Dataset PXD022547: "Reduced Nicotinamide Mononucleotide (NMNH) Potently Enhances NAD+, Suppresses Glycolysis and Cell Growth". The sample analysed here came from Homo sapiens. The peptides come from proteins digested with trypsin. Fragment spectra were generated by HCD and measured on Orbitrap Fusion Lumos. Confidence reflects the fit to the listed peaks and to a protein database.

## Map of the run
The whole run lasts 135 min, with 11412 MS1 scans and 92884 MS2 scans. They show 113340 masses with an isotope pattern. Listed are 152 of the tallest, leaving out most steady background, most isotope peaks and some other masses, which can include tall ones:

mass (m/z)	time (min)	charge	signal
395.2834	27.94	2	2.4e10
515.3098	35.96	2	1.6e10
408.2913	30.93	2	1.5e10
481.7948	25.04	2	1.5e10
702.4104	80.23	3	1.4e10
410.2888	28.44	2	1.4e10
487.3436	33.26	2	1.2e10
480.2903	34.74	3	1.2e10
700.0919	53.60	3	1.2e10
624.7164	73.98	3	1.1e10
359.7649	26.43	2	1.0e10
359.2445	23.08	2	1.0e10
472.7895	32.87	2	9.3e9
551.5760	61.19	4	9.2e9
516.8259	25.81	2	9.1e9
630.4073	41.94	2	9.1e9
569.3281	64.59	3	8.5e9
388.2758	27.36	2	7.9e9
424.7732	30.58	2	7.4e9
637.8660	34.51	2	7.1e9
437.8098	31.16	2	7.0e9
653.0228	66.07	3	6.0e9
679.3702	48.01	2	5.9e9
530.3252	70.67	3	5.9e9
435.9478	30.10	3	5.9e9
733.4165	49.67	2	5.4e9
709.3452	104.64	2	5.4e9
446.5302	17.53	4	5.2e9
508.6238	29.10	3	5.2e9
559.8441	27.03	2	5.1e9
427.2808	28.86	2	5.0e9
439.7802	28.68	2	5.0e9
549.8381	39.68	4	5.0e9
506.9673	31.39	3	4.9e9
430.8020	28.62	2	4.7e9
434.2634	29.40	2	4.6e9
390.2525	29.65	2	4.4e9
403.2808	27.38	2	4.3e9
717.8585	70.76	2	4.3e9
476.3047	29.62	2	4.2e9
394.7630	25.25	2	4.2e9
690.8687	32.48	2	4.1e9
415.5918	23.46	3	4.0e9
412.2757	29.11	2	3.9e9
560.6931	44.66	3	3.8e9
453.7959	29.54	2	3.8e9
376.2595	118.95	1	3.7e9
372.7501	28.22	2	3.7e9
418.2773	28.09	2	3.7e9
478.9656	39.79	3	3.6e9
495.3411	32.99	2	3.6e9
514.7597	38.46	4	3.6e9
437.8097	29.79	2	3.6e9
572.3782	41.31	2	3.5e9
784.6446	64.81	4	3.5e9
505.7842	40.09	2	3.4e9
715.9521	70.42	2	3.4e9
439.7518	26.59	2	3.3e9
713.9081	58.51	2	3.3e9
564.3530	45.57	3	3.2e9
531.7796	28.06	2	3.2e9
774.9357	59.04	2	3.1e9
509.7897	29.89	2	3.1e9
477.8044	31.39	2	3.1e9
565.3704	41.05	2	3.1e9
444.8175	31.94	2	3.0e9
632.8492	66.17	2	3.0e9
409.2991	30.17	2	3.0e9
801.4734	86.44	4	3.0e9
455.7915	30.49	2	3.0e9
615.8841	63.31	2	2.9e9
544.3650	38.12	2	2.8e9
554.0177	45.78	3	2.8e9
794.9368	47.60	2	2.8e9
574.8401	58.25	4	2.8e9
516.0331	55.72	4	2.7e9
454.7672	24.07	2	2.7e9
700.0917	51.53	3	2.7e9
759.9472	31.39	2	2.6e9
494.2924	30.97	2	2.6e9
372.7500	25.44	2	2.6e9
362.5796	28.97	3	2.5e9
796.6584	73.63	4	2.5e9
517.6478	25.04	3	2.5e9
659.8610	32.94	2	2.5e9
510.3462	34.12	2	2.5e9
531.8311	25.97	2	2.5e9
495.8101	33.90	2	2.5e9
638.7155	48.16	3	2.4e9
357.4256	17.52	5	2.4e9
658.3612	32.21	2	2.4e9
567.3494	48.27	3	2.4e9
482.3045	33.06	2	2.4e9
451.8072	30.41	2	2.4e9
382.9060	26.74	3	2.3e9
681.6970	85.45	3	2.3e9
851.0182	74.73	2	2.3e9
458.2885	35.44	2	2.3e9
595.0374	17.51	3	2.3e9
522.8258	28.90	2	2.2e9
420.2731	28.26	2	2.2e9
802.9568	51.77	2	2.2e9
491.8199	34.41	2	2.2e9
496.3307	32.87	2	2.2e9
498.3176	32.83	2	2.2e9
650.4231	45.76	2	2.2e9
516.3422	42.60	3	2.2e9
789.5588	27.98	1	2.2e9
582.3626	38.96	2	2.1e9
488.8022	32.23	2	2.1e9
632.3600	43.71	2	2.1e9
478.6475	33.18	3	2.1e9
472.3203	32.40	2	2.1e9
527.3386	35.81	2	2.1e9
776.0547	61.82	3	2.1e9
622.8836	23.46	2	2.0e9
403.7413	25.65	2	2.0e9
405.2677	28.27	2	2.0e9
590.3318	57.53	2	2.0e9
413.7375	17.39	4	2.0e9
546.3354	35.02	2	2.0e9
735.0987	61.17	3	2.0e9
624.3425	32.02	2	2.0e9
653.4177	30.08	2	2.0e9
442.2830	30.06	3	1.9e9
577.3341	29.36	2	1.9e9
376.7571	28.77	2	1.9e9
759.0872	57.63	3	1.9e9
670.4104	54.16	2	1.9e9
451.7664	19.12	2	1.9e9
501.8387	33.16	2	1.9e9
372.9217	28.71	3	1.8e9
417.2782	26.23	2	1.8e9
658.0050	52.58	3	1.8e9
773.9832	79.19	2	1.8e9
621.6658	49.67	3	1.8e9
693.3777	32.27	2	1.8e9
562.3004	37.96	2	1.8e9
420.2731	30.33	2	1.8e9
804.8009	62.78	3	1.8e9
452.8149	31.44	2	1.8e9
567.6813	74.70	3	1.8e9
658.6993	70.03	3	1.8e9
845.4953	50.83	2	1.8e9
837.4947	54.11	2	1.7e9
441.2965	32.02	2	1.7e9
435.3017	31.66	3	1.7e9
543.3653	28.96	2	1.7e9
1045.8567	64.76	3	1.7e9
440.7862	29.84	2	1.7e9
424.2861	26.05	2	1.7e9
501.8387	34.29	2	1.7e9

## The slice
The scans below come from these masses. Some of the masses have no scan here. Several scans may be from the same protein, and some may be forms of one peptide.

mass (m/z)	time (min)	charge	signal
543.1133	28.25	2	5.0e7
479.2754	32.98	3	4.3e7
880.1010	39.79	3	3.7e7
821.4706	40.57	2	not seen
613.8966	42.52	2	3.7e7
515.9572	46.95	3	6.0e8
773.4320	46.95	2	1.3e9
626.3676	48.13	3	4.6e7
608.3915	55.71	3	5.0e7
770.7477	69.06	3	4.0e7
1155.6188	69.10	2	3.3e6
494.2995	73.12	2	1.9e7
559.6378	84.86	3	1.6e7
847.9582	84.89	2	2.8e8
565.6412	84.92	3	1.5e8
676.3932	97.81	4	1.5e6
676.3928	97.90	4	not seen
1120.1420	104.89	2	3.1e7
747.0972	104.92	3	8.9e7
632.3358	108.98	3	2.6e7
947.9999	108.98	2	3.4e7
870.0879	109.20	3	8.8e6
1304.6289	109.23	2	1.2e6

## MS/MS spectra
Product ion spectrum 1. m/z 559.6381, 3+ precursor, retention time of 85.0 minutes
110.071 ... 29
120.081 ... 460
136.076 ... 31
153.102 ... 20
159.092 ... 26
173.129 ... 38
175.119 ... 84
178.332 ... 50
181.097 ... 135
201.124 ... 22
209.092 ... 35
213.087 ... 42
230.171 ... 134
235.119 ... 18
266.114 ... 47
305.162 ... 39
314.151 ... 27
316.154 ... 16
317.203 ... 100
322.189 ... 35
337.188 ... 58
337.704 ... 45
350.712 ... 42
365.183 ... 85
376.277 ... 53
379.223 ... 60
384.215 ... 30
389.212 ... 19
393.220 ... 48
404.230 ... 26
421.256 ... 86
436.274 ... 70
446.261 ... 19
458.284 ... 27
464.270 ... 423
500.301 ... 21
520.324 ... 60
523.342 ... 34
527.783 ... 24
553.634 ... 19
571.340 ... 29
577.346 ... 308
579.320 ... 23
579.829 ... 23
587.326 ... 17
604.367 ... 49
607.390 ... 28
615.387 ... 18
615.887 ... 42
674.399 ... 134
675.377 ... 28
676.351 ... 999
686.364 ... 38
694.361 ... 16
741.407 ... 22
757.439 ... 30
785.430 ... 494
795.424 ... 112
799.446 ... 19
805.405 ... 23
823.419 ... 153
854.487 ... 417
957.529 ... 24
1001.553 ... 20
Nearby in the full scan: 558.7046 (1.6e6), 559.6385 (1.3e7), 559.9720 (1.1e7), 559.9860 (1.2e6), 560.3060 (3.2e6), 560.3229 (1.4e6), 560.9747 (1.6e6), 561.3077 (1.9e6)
Interpretation: [TMT6plex]-SFPDFPT[Dehydrated]PGVVFR
Confidence in the match: 0.90
Next best: none
Protein: Adenine phosphoribosyltransferase (APRT, P07741)
Fragment ions: 175.12 (y1) | 322.19 (y2) | 421.26 (y3) | 520.32 (y4) | 577.35 (y5) | 674.40 (y6) | 337.70 (y6++) | 757.44 (y7) | 379.22 (y7++) | 854.49 (y8) | 1001.55 (y9) | 317.20 (b1) | 464.27 (b2) | 676.35 (b4) | 823.42 (b5) | 305.16 (y2-NH3) | 404.23 (y3-NH3) | 446.26 (b2-H2O) | 805.41 (b5-H2O) | 436.27 (a2) | 795.42 (a5) | 553.63 (precursor-H2O+++) | 153.10 (int PT[Dehydrated]-CO) | 181.10 (int PT[Dehydrated]) | 213.09 (int PD) | 337.19 (int T[Dehydrated]PGV) | 120.08 (imm. F) | 230.17 (cleaved tag)

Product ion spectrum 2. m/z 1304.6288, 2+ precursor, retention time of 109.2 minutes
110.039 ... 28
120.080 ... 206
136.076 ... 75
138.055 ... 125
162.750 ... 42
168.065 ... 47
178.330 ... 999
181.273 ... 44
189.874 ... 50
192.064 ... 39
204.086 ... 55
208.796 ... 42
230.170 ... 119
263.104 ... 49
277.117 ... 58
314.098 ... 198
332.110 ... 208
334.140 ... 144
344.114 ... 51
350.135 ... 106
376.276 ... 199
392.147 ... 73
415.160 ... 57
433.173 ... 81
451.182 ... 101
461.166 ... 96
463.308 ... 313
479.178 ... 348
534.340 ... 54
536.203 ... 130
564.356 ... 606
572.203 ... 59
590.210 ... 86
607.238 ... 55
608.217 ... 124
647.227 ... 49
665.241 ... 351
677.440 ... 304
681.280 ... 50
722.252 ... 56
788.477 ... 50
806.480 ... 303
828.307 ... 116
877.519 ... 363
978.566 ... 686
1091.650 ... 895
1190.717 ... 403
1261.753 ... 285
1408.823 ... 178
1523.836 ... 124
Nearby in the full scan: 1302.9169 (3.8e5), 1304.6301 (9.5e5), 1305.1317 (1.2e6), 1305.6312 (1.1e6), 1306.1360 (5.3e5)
Interpretation: [Acetyl]-SSDFEGYEQDFAVLTAEITSK[TMT6plex]
Confidence in the match: 0.99
Next best: none
Protein: Vesicle transport through interaction with t-SNAREs homolog 1A (VTI1A, Q96AJ9)
Fragment ions: 376.28 (y1) | 463.31 (y2) | 564.36 (y3) | 677.44 (y4) | 806.48 (y5) | 877.52 (y6) | 978.57 (y7) | 1091.65 (y8) | 1190.72 (y9) | 1261.75 (y10) | 1408.82 (y11) | 1523.84 (y12) | 332.11 (b3) | 479.18 (b4) | 608.22 (b5) | 665.24 (b6) | 828.31 (b7) | 788.48 (y5-H2O) | 314.10 (b3-H2O) | 461.17 (b4-H2O) | 590.21 (b5-H2O) | 647.23 (b6-H2O) | 451.18 (a4) | 263.10 (int DF) | 277.12 (int FE) | 334.14 (int FEG) | 350.14 (int SDF) | 392.15 (int DFE) | 120.08 (imm. F) | 136.08 (imm. Y) | 230.17 (cleaved tag)

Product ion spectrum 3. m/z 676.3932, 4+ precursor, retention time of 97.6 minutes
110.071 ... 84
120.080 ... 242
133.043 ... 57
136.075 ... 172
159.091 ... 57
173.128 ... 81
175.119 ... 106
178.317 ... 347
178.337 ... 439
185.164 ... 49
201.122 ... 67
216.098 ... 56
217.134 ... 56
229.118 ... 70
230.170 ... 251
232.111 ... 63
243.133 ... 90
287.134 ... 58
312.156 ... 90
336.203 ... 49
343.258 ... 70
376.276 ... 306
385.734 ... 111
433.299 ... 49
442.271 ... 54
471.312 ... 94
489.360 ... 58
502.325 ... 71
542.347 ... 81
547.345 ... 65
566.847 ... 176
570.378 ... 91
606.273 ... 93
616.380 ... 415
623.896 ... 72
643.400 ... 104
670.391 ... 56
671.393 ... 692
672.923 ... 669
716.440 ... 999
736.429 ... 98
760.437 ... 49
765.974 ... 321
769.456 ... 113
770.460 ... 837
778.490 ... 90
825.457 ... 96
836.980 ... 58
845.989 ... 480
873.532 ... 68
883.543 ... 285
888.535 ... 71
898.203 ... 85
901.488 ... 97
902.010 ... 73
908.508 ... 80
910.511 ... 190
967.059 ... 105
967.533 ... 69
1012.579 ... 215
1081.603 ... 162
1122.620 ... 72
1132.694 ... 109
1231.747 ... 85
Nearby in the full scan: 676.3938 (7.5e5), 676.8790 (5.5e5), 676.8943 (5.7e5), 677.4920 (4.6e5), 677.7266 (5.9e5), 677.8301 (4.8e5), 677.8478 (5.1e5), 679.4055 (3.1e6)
Interpretation: [TMT6plex]-LQAEVLEC[Carbamidomethyl]VSLVELTSLK[TMT6plex]GR
Confidence in the match: 0.99
Next best: none
Protein: Adenine phosphoribosyltransferase (APRT, P07741)
Fragment ions: 175.12 (y1) | 502.33 (y7++) | 1132.69 (y8) | 566.85 (y8++) | 1231.75 (y9) | 616.38 (y9++) | 672.92 (y10++) | 716.44 (y11++) | 765.97 (y12++) | 845.99 (y13++) | 910.51 (y14++) | 967.06 (y15++) | 343.26 (b1) | 471.31 (b2) | 542.35 (b3) | 671.39 (b4) | 770.46 (b5) | 883.54 (b6) | 1012.58 (b7) | 873.53 (y6-NH3) | 836.98 (y13-H2O++) | 643.40 (a4) | 173.13 (int SL-CO) | 201.12 (int SL) | 229.12 (int EV) | 243.13 (int LE) | 133.04 (imm. C(cam)) | 230.17 (cleaved tag)

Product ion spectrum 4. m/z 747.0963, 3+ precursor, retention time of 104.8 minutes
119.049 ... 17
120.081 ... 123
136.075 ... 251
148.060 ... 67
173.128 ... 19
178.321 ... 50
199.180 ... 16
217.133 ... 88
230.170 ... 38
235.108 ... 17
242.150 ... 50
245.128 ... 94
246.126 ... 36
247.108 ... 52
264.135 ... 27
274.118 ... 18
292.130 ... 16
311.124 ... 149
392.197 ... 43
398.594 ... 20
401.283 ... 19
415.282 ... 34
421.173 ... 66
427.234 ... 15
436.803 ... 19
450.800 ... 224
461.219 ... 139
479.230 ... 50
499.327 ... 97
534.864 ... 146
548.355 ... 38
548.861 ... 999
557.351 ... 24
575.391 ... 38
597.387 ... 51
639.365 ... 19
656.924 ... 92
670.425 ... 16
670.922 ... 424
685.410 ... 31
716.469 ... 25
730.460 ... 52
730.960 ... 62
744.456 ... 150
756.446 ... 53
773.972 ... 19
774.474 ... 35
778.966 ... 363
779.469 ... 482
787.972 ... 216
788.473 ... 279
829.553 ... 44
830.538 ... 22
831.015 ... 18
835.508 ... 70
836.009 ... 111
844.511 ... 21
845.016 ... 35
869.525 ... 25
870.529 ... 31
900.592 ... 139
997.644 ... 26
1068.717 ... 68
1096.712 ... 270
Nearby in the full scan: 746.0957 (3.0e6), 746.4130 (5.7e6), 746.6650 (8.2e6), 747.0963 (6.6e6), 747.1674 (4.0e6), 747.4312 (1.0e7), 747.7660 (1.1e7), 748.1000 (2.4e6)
Interpretation: [TMT6plex]-EK[TMT6plex]LAPVPFFSLLQYE
Confidence in the match: 0.99
Next best: none
Protein: Adenine phosphoribosyltransferase (APRT, P07741)
Fragment ions: 148.06 (y1) | 311.12 (y2) | 716.47 (b2) | 829.55 (b3) | 415.28 (b3++) | 900.59 (b4) | 450.80 (b4++) | 997.64 (b5) | 499.33 (b5++) | 1096.71 (b6) | 548.86 (b6++) | 597.39 (b7++) | 670.92 (b8++) | 744.46 (b9++) | 787.97 (b10++) | 844.51 (b11++) | 421.17 (y3-H2O) | 778.97 (b10-H2O++) | 835.51 (b11-H2O++) | 1068.72 (a6) | 217.13 (int PF-CO) | 235.11 (int FS) | 242.15 (int LQ) | 245.13 (int PF) | 264.14 (int QY-CO) | 292.13 (int QY) | 392.20 (int PFF) | 479.23 (int PFFS) | 120.08 (imm. F) | 136.08 (imm. Y) | 230.17 (cleaved tag) | 779.47 (b10-H2O++ 13C) | 788.47 (b10++ 13C) | 836.01 (b11-H2O++ 13C) | 845.02 (b11++ 13C)

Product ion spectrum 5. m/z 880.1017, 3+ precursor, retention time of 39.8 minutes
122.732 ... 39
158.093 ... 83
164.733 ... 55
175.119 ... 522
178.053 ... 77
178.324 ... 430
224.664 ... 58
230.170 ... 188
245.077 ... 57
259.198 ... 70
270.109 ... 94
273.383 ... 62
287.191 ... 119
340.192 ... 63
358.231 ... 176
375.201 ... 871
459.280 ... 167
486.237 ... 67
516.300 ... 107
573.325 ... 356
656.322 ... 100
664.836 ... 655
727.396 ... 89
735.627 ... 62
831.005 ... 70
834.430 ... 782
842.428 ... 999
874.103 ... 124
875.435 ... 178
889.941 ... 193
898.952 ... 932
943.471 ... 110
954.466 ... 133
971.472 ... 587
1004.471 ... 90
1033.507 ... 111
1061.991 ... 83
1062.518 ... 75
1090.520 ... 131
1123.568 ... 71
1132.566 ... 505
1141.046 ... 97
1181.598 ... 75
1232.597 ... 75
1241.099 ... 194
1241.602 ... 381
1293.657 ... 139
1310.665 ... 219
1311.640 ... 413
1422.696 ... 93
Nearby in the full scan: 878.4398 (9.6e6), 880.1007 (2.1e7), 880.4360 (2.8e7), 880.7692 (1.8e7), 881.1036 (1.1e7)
Interpretation: [TMT6plex]-GATGGPGDEPLEPAREQGSLDAER
Confidence in the match: 0.99
Next best: none
Protein: LIM domain-containing protein ajuba (AJUBA, Q96IF1)
Fragment ions: 175.12 (y1) | 375.20 (y3) | 875.44 (y8) | 1004.47 (y9) | 664.84 (y12++) | 834.43 (y15++) | 898.95 (y16++) | 1033.51 (y19++) | 1061.99 (y20++) | 1090.52 (y21++) | 1141.05 (y22++) | 287.19 (b1) | 358.23 (b2) | 459.28 (b3) | 516.30 (b4) | 573.33 (b5) | 727.40 (b7) | 842.43 (b8) | 971.47 (b9) | 1181.60 (b11) | 1310.67 (b12) | 1132.57 (b21++) | 1232.60 (b23++) | 158.09 (y1-NH3) | 1311.64 (y12-NH3) | 656.32 (y12-NH3++) | 889.94 (y16-H2O++) | 1123.57 (b21-H2O++) | 259.20 (a1) | 943.47 (a9) | 874.10 (precursor-H2O+++) | 245.08 (int DE) | 270.11 (int PGD) | 230.17 (cleaved tag)

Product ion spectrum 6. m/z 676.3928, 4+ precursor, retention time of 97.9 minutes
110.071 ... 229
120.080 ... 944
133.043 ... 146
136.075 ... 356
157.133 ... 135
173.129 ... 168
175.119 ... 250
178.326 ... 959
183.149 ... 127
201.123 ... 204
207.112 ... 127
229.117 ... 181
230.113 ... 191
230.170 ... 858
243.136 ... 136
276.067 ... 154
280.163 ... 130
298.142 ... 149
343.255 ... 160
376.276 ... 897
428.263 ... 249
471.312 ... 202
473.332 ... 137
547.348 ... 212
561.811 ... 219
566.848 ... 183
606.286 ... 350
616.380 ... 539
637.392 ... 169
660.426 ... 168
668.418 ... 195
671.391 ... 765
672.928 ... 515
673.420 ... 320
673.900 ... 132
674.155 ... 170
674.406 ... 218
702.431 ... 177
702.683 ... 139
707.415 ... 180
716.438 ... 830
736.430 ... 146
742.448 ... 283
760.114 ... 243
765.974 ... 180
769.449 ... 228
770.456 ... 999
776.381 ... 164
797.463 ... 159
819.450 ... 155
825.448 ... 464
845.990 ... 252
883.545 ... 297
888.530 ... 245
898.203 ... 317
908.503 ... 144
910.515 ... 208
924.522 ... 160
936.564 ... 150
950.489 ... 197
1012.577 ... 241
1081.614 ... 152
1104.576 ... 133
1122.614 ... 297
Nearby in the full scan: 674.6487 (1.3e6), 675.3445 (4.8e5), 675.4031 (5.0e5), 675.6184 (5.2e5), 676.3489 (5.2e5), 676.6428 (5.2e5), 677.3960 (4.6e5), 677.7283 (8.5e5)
The same precursor as scan 3 and at about the same time. Shared peaks include that scan's y1, y8++, y9++, y10++, y11++, y12++, y13++ and y14++.
Interpretation: [TMT6plex]-LQAEVLEC[Carbamidomethyl]VSLVELTSLK[TMT6plex]GR
Confidence in the match: 0.99
Next best: none
Protein: Adenine phosphoribosyltransferase (APRT, P07741)
Fragment ions: 175.12 (y1) | 566.85 (y8++) | 616.38 (y9++) | 672.93 (y10++) | 716.44 (y11++) | 765.97 (y12++) | 845.99 (y13++) | 910.52 (y14++) | 343.26 (b1) | 471.31 (b2) | 671.39 (b4) | 770.46 (b5) | 883.55 (b6) | 1012.58 (b7) | 133.04 (imm. C(cam)) | 230.17 (cleaved tag)

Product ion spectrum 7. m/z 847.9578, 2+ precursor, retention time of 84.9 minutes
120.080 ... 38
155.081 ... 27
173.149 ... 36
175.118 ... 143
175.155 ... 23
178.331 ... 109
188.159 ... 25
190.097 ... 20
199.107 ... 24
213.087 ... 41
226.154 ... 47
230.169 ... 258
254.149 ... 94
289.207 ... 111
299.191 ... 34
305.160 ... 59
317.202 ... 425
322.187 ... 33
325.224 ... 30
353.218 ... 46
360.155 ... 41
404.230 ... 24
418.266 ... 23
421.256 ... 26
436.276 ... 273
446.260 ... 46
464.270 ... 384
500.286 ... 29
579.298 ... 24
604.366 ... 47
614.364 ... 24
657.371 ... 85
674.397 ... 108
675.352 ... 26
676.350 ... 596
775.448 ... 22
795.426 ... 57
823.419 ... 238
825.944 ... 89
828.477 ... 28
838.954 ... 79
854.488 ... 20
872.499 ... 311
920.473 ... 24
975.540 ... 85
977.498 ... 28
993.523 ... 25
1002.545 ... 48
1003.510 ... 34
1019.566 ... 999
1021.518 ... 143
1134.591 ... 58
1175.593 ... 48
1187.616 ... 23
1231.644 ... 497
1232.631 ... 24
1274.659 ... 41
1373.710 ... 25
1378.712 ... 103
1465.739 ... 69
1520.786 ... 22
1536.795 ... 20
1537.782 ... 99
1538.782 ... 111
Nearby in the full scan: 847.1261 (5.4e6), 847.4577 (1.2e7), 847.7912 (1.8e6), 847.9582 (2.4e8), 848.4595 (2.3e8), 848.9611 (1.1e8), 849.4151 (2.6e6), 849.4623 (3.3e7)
Compared with scan 1, the neutral mass is about 18.01 Da heavier. Shared peaks include that scan's b1, b2, b4, b5, y1, y2, y3 and y6. Shifted by that mass: scan 1's y7 to 775.45, y8 to 872.50, y9 to 1019.57.
Interpretation: [TMT6plex]-SFPDFPTPGVVFR
Confidence in the match: 0.99
Next best: none
Protein: Adenine phosphoribosyltransferase (APRT, P07741)
Fragment ions: 175.12 (y1) | 322.19 (y2) | 421.26 (y3) | 674.40 (y6) | 775.45 (y7) | 872.50 (y8) | 1019.57 (y9) | 1134.59 (y10) | 1231.64 (y11) | 1378.71 (y12) | 317.20 (b1) | 464.27 (b2) | 676.35 (b4) | 823.42 (b5) | 920.47 (b6) | 1021.52 (b7) | 1175.59 (b9) | 1274.66 (b10) | 1520.79 (b12) | 305.16 (y2-NH3) | 404.23 (y3-NH3) | 657.37 (y6-NH3) | 854.49 (y8-H2O) | 1002.55 (y9-NH3) | 446.26 (b2-H2O) | 1003.51 (b7-H2O) | 289.21 (a1) | 436.28 (a2) | 795.43 (a5) | 993.52 (a7) | 838.95 (precursor-H2O++) | 155.08 (int PG) | 199.11 (int PT) | 213.09 (int PD) | 254.15 (int PGV) | 353.22 (int PGVV) | 360.16 (int FPD) | 500.29 (int PGVVF) | 120.08 (imm. F) | 230.17 (cleaved tag)

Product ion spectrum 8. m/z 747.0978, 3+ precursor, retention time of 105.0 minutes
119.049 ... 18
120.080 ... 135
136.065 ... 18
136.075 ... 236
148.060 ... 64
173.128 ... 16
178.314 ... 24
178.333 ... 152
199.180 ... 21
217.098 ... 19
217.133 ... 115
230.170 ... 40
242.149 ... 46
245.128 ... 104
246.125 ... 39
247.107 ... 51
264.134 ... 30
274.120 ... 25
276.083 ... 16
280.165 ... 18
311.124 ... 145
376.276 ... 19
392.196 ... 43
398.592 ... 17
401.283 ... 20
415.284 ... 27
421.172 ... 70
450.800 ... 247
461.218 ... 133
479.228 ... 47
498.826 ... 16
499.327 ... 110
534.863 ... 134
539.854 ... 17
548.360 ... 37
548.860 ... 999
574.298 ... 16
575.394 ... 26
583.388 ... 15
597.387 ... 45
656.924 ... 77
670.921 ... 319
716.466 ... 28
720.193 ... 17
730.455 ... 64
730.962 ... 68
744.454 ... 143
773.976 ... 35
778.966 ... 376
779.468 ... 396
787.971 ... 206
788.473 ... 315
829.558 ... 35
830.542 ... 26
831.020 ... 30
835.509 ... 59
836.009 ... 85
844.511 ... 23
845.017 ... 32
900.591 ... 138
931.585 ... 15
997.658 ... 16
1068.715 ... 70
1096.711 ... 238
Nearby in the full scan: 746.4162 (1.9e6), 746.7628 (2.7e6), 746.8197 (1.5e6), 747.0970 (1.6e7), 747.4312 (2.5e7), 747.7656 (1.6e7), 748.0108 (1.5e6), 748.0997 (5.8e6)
Same precursor as scan 4 and at about the same time. Shared peaks include that scan's b6++, b7++, b8++, b9++, b10++, b11++, y1 and y2.
Interpretation: [TMT6plex]-EK[TMT6plex]LAPVPFFSLLQYE
Confidence in the match: 0.99
Next best: none
Protein: Adenine phosphoribosyltransferase (APRT, P07741)
Fragment ions: 148.06 (y1) | 311.12 (y2) | 716.47 (b2) | 829.56 (b3) | 415.28 (b3++) | 900.59 (b4) | 450.80 (b4++) | 499.33 (b5++) | 1096.71 (b6) | 548.86 (b6++) | 597.39 (b7++) | 670.92 (b8++) | 744.45 (b9++) | 787.97 (b10++) | 844.51 (b11++) | 421.17 (y3-H2O) | 539.85 (b6-H2O++) | 778.97 (b10-H2O++) | 779.47 (b10-NH3++) | 835.51 (b11-H2O++) | 836.01 (b11-NH3++) | 1068.72 (a6) | 217.13 (int PF-CO) | 242.15 (int LQ) | 245.13 (int PF) | 392.20 (int PFF) | 479.23 (int PFFS) | 120.08 (imm. F) | 136.08 (imm. Y) | 230.17 (cleaved tag) | 788.47 (b10++ 13C) | 845.02 (b11++ 13C)

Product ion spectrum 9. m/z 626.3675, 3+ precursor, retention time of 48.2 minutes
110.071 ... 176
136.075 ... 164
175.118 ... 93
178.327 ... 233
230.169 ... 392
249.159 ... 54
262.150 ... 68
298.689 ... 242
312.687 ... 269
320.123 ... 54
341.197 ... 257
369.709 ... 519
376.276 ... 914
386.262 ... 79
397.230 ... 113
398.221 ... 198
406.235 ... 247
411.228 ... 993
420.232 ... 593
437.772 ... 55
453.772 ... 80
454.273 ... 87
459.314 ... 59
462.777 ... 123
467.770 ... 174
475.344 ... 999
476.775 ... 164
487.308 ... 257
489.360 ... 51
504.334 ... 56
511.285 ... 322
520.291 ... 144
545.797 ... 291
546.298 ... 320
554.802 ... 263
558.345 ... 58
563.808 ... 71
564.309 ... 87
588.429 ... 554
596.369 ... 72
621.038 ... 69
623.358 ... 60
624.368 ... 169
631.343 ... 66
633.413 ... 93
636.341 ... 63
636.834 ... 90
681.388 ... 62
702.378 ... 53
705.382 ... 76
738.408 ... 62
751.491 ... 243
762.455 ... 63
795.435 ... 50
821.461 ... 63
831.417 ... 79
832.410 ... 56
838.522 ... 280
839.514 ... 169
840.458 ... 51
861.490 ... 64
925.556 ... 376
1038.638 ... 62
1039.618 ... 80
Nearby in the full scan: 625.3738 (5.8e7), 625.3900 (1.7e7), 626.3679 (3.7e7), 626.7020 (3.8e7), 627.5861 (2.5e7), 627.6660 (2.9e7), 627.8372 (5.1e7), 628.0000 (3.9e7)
Interpretation: [TMT6plex]-VGTHGGTLSSYIVK[TMT6plex]
Confidence in the match: 0.99
Next best: none
Protein: WD repeat-containing protein 70 (WDR70, Q9NW82)
Fragment ions: 376.28 (y1) | 475.34 (y2) | 588.43 (y3) | 751.49 (y4) | 838.52 (y5) | 925.56 (y6) | 1038.64 (y7) | 386.26 (b2) | 487.31 (b3) | 624.37 (b4) | 312.69 (b4++) | 681.39 (b5) | 341.20 (b5++) | 738.41 (b6) | 369.71 (b6++) | 420.23 (b7++) | 476.78 (b8++) | 520.29 (b9++) | 563.81 (b10++) | 454.27 (y6-H2O++) | 411.23 (b7-H2O++) | 467.77 (b8-H2O++) | 511.29 (b9-H2O++) | 554.80 (b10-H2O++) | 459.31 (a3) | 596.37 (a4) | 110.07 (imm. H) | 136.08 (imm. Y) | 230.17 (cleaved tag) | 564.31 (b10++ 13C)

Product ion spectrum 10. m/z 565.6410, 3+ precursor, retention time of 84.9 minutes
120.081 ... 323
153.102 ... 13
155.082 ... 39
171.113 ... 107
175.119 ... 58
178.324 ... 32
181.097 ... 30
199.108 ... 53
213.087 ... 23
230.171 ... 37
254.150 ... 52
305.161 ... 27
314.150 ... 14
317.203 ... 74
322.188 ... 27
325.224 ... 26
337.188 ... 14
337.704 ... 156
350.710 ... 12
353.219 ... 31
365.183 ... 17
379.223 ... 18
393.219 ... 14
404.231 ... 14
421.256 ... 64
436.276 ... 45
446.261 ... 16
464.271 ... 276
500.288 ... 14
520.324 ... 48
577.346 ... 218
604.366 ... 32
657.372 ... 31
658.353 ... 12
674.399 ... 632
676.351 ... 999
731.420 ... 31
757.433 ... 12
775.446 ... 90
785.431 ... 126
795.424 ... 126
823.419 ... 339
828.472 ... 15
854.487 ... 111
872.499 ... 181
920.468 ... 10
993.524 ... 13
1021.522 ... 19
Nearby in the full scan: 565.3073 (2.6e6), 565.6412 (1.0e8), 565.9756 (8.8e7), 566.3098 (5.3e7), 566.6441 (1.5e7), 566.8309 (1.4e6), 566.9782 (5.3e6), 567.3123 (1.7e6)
Same neutral mass as scan 7, at another charge and at about the same time. The peaks in common include scan 7's b6, b7, y1, y2, y3, y6, y7 and y8.
Interpretation: [TMT6plex]-SFPDFPTPGVVFR
Confidence in the match: 0.99
Next best: none
Protein: Adenine phosphoribosyltransferase (APRT, P07741)
Fragment ions: 175.12 (y1) | 322.19 (y2) | 421.26 (y3) | 520.32 (y4) | 577.35 (y5) | 674.40 (y6) | 337.70 (y6++) | 775.45 (y7) | 872.50 (y8) | 317.20 (b1) | 464.27 (b2) | 676.35 (b4) | 823.42 (b5) | 920.47 (b6) | 1021.52 (b7) | 305.16 (y2-NH3) | 404.23 (y3-NH3) | 657.37 (y6-NH3) | 757.43 (y7-H2O) | 379.22 (y7-H2O++) | 854.49 (y8-H2O) | 446.26 (b2-H2O) | 436.28 (a2) | 795.42 (a5) | 993.52 (a7) | 155.08 (int PG) | 171.11 (int PT-CO) | 181.10 (int PT-H2O) | 199.11 (int PT) | 213.09 (int PD) | 254.15 (int PGV) | 353.22 (int PGVV) | 500.29 (int PGVVF) | 120.08 (imm. F) | 230.17 (cleaved tag)

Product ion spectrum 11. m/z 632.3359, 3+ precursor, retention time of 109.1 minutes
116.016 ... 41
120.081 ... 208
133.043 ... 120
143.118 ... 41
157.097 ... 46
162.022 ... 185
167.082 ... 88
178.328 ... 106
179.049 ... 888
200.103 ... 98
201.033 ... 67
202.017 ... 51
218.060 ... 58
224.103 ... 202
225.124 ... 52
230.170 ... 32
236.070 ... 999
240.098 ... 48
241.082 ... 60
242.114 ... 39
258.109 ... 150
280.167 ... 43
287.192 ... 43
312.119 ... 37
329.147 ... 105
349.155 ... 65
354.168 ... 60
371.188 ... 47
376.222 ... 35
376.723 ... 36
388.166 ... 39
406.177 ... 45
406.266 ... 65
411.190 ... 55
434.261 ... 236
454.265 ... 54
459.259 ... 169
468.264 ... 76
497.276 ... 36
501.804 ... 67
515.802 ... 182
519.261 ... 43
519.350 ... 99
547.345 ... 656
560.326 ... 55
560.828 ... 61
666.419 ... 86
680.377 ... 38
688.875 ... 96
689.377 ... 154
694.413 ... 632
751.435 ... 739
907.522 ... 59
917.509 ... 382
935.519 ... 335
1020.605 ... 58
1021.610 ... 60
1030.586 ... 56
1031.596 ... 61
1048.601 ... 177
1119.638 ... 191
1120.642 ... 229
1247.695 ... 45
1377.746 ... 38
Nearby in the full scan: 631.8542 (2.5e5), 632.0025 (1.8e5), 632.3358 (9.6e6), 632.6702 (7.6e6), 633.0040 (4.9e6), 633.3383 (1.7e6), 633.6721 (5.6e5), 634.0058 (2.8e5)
Interpretation: [TMT6plex]-GFLFGPSLAQELGLGC[Carbamidomethyl]
Confidence in the match: 0.99
Next best: none
Protein: Adenine phosphoribosyltransferase (APRT, P07741)
Fragment ions: 179.05 (y1) | 236.07 (y2) | 349.16 (y3) | 406.18 (y4) | 519.26 (y5) | 287.19 (b1) | 434.26 (b2) | 547.35 (b3) | 694.41 (b4) | 751.44 (b5) | 935.52 (b7) | 1048.60 (b8) | 1119.64 (b9) | 1247.70 (b10) | 218.06 (y2-H2O) | 388.17 (y4-H2O) | 917.51 (b7-H2O) | 1030.59 (b8-H2O) | 406.27 (a2) | 519.35 (a3) | 666.42 (a4) | 907.52 (a7) | 1020.61 (a8) | 200.10 (int AQ) | 224.10 (int GPS-H2O) | 240.10 (int QE-H2O) | 242.11 (int GPS) | 258.11 (int QE) | 329.15 (int AQE) | 120.08 (imm. F) | 133.04 (imm. C(cam)) | 230.17 (cleaved tag) | 1021.61 (a8 13C) | 1031.60 (b8-H2O 13C) | 1120.64 (b9 13C)

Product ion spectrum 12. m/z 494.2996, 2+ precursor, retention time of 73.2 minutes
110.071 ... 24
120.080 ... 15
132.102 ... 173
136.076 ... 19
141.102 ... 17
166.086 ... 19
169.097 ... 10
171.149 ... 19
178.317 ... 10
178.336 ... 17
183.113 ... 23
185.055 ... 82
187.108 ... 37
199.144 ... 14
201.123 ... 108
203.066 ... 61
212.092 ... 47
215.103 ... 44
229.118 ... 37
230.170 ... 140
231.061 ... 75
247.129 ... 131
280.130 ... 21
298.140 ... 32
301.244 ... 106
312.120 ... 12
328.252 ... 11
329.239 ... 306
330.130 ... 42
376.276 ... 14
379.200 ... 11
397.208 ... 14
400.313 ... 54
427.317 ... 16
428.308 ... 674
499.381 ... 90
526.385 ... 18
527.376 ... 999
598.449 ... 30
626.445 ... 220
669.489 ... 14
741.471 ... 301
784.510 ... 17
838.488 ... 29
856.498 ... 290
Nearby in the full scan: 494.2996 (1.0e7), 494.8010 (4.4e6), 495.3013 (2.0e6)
Interpretation: [TMT6plex]-VVVVDDL
Confidence in the match: 0.99
Next best: none
Protein: Adenine phosphoribosyltransferase (APRT, P07741)
Fragment ions: 132.10 (y1) | 247.13 (y2) | 329.24 (b1) | 428.31 (b2) | 527.38 (b3) | 626.45 (b4) | 741.47 (b5) | 856.50 (b6) | 229.12 (y2-H2O) | 838.49 (b6-H2O) | 301.24 (a1) | 400.31 (a2) | 499.38 (a3) | 598.45 (a4) | 171.15 (int VV-CO) | 187.11 (int VD-CO) | 199.14 (int VV) | 203.07 (int DD-CO) | 215.10 (int VD) | 231.06 (int DD) | 330.13 (int VDD) | 230.17 (cleaved tag)

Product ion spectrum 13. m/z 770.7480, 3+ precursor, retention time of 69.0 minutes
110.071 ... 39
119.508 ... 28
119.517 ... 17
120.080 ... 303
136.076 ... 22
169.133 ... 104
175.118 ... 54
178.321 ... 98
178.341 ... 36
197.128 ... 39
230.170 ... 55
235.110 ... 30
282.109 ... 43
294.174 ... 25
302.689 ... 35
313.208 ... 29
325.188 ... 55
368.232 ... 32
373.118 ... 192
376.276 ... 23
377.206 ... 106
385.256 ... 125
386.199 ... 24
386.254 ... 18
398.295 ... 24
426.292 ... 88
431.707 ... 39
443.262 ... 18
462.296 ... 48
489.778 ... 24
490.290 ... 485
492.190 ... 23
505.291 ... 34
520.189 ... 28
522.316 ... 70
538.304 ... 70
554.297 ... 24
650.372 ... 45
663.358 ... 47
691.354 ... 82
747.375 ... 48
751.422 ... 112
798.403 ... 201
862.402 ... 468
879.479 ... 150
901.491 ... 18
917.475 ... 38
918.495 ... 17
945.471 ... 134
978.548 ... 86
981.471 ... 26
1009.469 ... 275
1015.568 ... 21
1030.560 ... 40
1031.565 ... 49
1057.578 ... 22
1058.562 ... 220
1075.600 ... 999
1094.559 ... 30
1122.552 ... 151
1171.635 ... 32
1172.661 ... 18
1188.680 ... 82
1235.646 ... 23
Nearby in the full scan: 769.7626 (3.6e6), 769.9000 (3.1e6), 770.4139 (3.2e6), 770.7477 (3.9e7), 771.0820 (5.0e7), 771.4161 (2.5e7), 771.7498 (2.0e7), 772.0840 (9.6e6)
Interpretation: [TMT6plex]-M[Oxidation]IPC[Carbamidomethyl]DFLIPVQTQHPIR
Confidence in the match: 0.99
Next best: none
Protein: Glucose-6-phosphate isomerase (GPI, P06744)
Fragment ions: 175.12 (y1) | 385.26 (y3) | 522.32 (y4) | 650.37 (y5) | 751.42 (y6) | 879.48 (y7) | 978.55 (y8) | 489.78 (y8++) | 1075.60 (y9) | 538.30 (y9++) | 1188.68 (y10) | 377.21 (b1) | 490.29 (b2) | 747.38 (b4) | 862.40 (b5) | 1009.47 (b6) | 1122.55 (b7) | 1235.65 (b8) | 368.23 (y3-NH3) | 505.29 (y4-NH3) | 426.29 (b2-CH4SO) | 798.40 (b5-CH4SO) | 945.47 (b6-CH4SO) | 1058.56 (b7-CH4SO) | 1171.64 (b8-CH4SO) | 462.30 (a2) | 981.47 (a6) | 1094.56 (a7) | 169.13 (int PV-CO) | 197.13 (int PV) | 325.19 (int PVQ) | 373.12 (int PC[Carbamidomethyl]D) | 520.19 (int PC[Carbamidomethyl]DF) | 554.30 (int PVQTQ) | 691.35 (int PVQTQH) | 110.07 (imm. H) | 120.08 (imm. F) | 230.17 (cleaved tag)

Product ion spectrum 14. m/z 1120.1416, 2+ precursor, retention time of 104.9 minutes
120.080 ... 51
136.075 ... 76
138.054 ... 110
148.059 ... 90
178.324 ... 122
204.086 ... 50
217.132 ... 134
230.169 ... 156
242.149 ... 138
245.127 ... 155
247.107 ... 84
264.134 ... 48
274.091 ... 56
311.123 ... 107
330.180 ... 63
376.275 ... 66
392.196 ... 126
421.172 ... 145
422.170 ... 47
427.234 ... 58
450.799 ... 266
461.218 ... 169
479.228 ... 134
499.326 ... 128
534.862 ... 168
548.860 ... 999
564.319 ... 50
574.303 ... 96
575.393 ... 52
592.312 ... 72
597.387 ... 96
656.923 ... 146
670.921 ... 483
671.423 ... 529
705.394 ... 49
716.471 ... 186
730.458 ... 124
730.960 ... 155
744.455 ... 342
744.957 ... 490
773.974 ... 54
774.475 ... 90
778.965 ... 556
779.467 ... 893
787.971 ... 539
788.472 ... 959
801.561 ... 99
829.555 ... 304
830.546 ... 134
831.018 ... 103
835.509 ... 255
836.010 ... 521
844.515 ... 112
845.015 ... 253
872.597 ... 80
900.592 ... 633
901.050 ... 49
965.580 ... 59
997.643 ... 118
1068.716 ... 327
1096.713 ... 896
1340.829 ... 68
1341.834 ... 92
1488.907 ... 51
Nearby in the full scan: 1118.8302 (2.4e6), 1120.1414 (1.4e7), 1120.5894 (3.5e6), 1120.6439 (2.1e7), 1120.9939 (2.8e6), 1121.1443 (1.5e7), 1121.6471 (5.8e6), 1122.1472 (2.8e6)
Same neutral mass as scan 4, in a different charge state and at about the same time. Recurring here: that scan's b6, b7++, b8++, b9++, b10++, b11++, y1 and y2.
Interpretation: [TMT6plex]-EK[TMT6plex]LAPVPFFSLLQYE
Confidence in the match: 0.99
Next best: none
Protein: Adenine phosphoribosyltransferase (APRT, P07741)
Fragment ions: 148.06 (y1) | 311.12 (y2) | 716.47 (b2) | 829.56 (b3) | 900.59 (b4) | 997.64 (b5) | 1096.71 (b6) | 597.39 (b7++) | 1340.83 (b8) | 670.92 (b8++) | 744.46 (b9++) | 787.97 (b10++) | 844.52 (b11++) | 901.05 (b12++) | 421.17 (y3-H2O) | 778.97 (b10-H2O++) | 835.51 (b11-H2O++) | 801.56 (a3) | 872.60 (a4) | 1068.72 (a6) | 217.13 (int PF-CO) | 242.15 (int LQ) | 245.13 (int PF) | 392.20 (int PFF) | 479.23 (int PFFS) | 592.31 (int PFFSL) | 705.39 (int PFFSLL) | 120.08 (imm. F) | 136.08 (imm. Y) | 230.17 (cleaved tag) | 671.42 (b8++ 13C) | 744.96 (b9++ 13C) | 779.47 (b10-H2O++ 13C) | 788.47 (b10++ 13C) | 1341.83 (b8 13C)

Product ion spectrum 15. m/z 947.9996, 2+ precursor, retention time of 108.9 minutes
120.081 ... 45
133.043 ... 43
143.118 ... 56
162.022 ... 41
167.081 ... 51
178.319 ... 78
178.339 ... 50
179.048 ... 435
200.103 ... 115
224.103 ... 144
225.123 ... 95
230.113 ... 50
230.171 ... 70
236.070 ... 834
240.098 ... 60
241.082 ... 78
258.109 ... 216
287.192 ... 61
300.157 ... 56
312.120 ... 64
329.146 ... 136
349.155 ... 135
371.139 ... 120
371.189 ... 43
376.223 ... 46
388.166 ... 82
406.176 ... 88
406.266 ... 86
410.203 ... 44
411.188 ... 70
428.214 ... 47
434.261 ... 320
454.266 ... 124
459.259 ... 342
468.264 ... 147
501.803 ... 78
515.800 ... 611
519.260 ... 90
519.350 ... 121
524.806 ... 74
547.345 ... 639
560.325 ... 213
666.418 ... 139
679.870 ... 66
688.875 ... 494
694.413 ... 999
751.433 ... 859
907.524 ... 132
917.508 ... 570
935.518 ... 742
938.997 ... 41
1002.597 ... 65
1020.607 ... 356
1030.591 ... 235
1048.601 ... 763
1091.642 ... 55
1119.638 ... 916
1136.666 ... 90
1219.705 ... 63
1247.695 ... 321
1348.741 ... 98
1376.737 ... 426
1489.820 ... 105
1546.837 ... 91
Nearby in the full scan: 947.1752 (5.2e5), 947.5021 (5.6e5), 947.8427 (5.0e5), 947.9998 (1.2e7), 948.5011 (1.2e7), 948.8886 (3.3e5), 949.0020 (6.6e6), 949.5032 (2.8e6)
The same neutral mass as scan 11, in a different charge state and at about the same time. The peaks in common include scan 11's b8, b9, b10, y1, y2, y3, y4 and y5.
Interpretation: [TMT6plex]-GFLFGPSLAQELGLGC[Carbamidomethyl]
Confidence in the match: 0.99
Next best: none
Protein: Adenine phosphoribosyltransferase (APRT, P07741)
Fragment ions: 179.05 (y1) | 236.07 (y2) | 349.16 (y3) | 406.18 (y4) | 519.26 (y5) | 287.19 (b1) | 434.26 (b2) | 547.35 (b3) | 694.41 (b4) | 751.43 (b5) | 935.52 (b7) | 1048.60 (b8) | 1119.64 (b9) | 1247.70 (b10) | 1376.74 (b11) | 1489.82 (b12) | 1546.84 (b13) | 388.17 (y4-H2O) | 917.51 (b7-H2O) | 1030.59 (b8-H2O) | 406.27 (a2) | 519.35 (a3) | 666.42 (a4) | 907.52 (a7) | 1020.61 (a8) | 1091.64 (a9) | 1219.71 (a10) | 1348.74 (a11) | 939.00 (precursor-H2O++) | 200.10 (int AQ) | 230.11 (int QE-CO) | 240.10 (int QE-H2O) | 258.11 (int QE) | 300.16 (int ELG) | 329.15 (int AQE) | 428.21 (int QELG) | 120.08 (imm. F) | 133.04 (imm. C(cam)) | 230.17 (cleaved tag)

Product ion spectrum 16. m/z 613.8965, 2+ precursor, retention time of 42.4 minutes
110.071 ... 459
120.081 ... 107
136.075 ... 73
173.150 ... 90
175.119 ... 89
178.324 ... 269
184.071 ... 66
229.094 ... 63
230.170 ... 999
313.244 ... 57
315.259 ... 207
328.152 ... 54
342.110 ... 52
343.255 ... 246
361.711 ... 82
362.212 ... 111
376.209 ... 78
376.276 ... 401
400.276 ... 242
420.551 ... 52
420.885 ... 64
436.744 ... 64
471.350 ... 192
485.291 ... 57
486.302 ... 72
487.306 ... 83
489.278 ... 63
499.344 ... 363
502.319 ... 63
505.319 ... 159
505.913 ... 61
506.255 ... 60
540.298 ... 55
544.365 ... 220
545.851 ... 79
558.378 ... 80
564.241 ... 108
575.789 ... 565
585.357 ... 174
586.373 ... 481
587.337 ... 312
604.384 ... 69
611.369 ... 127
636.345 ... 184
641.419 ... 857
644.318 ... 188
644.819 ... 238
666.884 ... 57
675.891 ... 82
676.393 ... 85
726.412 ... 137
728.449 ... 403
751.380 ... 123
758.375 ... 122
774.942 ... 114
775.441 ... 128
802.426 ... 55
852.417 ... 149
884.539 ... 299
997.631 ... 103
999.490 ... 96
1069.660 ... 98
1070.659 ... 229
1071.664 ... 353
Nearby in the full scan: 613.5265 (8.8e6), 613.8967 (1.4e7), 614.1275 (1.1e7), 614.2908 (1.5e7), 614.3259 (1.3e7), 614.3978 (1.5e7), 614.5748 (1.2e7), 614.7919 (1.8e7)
Interpretation: [TMT6plex]-IGVSPPAK[TMT6plex]
Confidence in the match: 0.99
Next best: none
Protein: Serine protease 23 (PRSS23, O95084)
Fragment ions: 376.28 (y1) | 544.37 (y3) | 641.42 (y4) | 728.45 (y5) | 884.54 (y7) | 343.26 (b1) | 400.28 (b2) | 499.34 (b3) | 586.37 (b4) | 315.26 (a1) | 471.35 (a3) | 558.38 (a4) | 230.17 (cleaved tag)

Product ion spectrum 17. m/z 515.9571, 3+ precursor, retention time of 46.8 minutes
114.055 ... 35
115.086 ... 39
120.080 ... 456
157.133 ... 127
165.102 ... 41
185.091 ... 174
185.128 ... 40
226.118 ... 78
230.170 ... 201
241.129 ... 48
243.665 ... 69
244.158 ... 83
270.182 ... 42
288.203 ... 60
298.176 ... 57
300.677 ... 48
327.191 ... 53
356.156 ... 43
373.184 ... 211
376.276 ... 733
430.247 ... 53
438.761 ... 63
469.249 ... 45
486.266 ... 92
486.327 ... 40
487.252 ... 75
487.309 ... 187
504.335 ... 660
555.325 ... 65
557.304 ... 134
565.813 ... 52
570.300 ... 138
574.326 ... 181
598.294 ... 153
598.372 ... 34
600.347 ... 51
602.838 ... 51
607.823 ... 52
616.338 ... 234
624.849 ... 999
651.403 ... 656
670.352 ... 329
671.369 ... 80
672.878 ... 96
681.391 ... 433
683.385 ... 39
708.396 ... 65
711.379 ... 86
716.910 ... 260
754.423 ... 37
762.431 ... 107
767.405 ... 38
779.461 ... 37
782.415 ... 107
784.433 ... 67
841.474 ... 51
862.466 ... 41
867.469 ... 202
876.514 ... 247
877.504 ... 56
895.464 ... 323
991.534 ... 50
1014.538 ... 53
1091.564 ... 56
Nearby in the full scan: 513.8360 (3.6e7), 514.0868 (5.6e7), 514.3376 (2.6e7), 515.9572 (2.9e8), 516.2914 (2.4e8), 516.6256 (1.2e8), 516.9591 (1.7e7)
Interpretation: [Acetyl]-AALTRDPQFQK[TMT6plex]
Confidence in the match: 0.99
Next best: none
Protein: Glucose-6-phosphate isomerase (GPI, P06744)
Fragment ions: 376.28 (y1) | 504.34 (y2) | 651.40 (y3) | 779.46 (y4) | 876.51 (y5) | 438.76 (y5++) | 991.53 (y6) | 574.33 (y7++) | 624.85 (y8++) | 681.39 (y9++) | 716.91 (y10++) | 114.06 (b1) | 185.09 (b2) | 298.18 (b3) | 555.33 (b5) | 670.35 (b6) | 767.41 (b7) | 895.46 (b8) | 486.33 (y2-H2O) | 487.31 (y2-NH3) | 244.16 (y2-NH3++) | 762.43 (y4-NH3) | 430.25 (y5-NH3++) | 565.81 (y7-NH3++) | 616.34 (y8-NH3++) | 672.88 (y9-NH3++) | 708.40 (y10-NH3++) | 270.18 (a3) | 867.47 (a8) | 157.13 (int AL-CO) | 185.13 (int AL) | 226.12 (int PQ) | 373.18 (int TRD) | 486.27 (int LTRD) | 120.08 (imm. F) | 230.17 (cleaved tag)

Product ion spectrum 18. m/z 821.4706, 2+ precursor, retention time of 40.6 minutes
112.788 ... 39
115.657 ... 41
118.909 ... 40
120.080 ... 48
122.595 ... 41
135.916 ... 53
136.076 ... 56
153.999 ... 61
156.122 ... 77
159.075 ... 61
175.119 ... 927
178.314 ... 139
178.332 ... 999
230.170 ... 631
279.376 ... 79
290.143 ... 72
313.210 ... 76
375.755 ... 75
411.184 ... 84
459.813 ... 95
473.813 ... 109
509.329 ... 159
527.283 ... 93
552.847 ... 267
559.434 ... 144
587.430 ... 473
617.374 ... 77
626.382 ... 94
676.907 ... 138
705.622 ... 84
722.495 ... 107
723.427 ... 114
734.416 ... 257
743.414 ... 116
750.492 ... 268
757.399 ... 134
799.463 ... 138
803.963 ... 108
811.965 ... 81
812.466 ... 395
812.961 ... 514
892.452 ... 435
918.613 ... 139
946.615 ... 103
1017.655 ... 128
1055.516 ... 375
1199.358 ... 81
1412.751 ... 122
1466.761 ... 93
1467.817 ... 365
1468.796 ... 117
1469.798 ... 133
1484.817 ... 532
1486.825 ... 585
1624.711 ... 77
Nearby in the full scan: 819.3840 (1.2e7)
Interpretation: not identified

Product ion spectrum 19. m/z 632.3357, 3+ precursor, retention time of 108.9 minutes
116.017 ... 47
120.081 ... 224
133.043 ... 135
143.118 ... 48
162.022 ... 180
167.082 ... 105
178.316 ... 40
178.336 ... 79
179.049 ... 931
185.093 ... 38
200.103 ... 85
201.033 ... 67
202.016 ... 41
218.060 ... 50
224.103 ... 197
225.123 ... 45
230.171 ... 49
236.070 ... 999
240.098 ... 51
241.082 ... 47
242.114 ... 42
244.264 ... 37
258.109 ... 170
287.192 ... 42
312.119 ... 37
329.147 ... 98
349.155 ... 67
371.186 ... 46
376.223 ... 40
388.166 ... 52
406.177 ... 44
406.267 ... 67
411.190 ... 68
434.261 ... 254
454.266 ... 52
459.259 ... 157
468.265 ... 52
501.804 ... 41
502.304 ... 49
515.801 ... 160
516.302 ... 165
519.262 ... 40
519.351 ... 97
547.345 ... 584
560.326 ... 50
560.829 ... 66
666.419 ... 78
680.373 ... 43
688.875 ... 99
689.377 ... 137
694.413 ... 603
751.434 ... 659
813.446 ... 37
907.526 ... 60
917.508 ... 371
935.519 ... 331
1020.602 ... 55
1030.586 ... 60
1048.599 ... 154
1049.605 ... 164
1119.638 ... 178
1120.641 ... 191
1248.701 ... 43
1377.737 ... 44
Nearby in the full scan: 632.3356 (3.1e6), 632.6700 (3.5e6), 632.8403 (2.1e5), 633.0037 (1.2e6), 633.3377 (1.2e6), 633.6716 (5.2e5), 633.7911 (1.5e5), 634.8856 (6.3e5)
Same precursor as scan 11 and at about the same time. Recurring here: that scan's b7, b8, b9, y1, y2, y3, y4 and y5.
Interpretation: [TMT6plex]-GFLFGPSLAQELGLGC[Carbamidomethyl]
Confidence in the match: 0.99
Next best: none
Protein: Adenine phosphoribosyltransferase (APRT, P07741)
Fragment ions: 179.05 (y1) | 236.07 (y2) | 349.16 (y3) | 406.18 (y4) | 519.26 (y5) | 287.19 (b1) | 434.26 (b2) | 547.35 (b3) | 694.41 (b4) | 751.43 (b5) | 935.52 (b7) | 1048.60 (b8) | 1119.64 (b9) | 218.06 (y2-H2O) | 388.17 (y4-H2O) | 917.51 (b7-H2O) | 1030.59 (b8-H2O) | 406.27 (a2) | 519.35 (a3) | 666.42 (a4) | 907.53 (a7) | 167.08 (int PS-H2O) | 185.09 (int PS) | 200.10 (int AQ) | 224.10 (int GPS-H2O) | 240.10 (int QE-H2O) | 242.11 (int GPS) | 258.11 (int QE) | 329.15 (int AQE) | 120.08 (imm. F) | 133.04 (imm. C(cam)) | 230.17 (cleaved tag) | 1049.61 (b8 13C) | 1120.64 (b9 13C)

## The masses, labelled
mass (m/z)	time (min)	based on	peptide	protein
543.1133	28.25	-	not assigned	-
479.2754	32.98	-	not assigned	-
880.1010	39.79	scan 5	[TMT6plex]-GATGGPGDEPLEPAREQGSLDAER	AJUBA
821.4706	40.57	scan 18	not assigned	-
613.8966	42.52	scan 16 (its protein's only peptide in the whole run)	[TMT6plex]-IGVSPPAK[TMT6plex]	PRSS23 (rests on one peptide)
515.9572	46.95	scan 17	[Acetyl]-AALTRDPQFQK[TMT6plex]	GPI
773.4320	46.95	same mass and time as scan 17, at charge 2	[Acetyl]-AALTRDPQFQK[TMT6plex]	GPI
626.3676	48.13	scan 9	[TMT6plex]-VGTHGGTLSSYIVK[TMT6plex]	WDR70
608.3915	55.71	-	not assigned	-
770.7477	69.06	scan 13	[TMT6plex]-M[Oxidation]IPC[Carbamidomethyl]DFLIPVQTQHPIR	GPI
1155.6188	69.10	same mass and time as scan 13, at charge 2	[TMT6plex]-M[Oxidation]IPC[Carbamidomethyl]DFLIPVQTQHPIR	GPI
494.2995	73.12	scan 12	[TMT6plex]-VVVVDDL	APRT
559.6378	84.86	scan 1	[TMT6plex]-SFPDFPT[Dehydrated]PGVVFR	APRT
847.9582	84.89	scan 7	[TMT6plex]-SFPDFPTPGVVFR	APRT
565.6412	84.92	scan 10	[TMT6plex]-SFPDFPTPGVVFR	APRT
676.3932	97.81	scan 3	[TMT6plex]-LQAEVLEC[Carbamidomethyl]VSLVELTSLK[TMT6plex]GR	APRT
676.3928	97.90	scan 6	[TMT6plex]-LQAEVLEC[Carbamidomethyl]VSLVELTSLK[TMT6plex]GR	APRT
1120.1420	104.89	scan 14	[TMT6plex]-EK[TMT6plex]LAPVPFFSLLQYE	APRT
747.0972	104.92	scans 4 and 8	[TMT6plex]-EK[TMT6plex]LAPVPFFSLLQYE	APRT
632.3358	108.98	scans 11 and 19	[TMT6plex]-GFLFGPSLAQELGLGC[Carbamidomethyl]	APRT
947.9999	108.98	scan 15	[TMT6plex]-GFLFGPSLAQELGLGC[Carbamidomethyl]	APRT
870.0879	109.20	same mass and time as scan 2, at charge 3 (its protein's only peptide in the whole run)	[Acetyl]-SSDFEGYEQDFAVLTAEITSK[TMT6plex]	VTI1A (rests on one peptide)
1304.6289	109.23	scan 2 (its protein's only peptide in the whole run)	[Acetyl]-SSDFEGYEQDFAVLTAEITSK[TMT6plex]	VTI1A (rests on one peptide)

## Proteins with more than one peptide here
- Scans 1, 3, 4, 6, 7, 8, 10, 11, 12, 14, 15 and 19: 5 peptides of Adenine phosphoribosyltransferase (APRT, P07741). These scans cover residues 15-27, 68-83, 123-129 and 146-180 of its 180 residues.
- Scans 13 and 17: 2 peptides of Glucose-6-phosphate isomerase (GPI, P06744). These scans cover residues 2-12 and 401-417 of its 558 residues.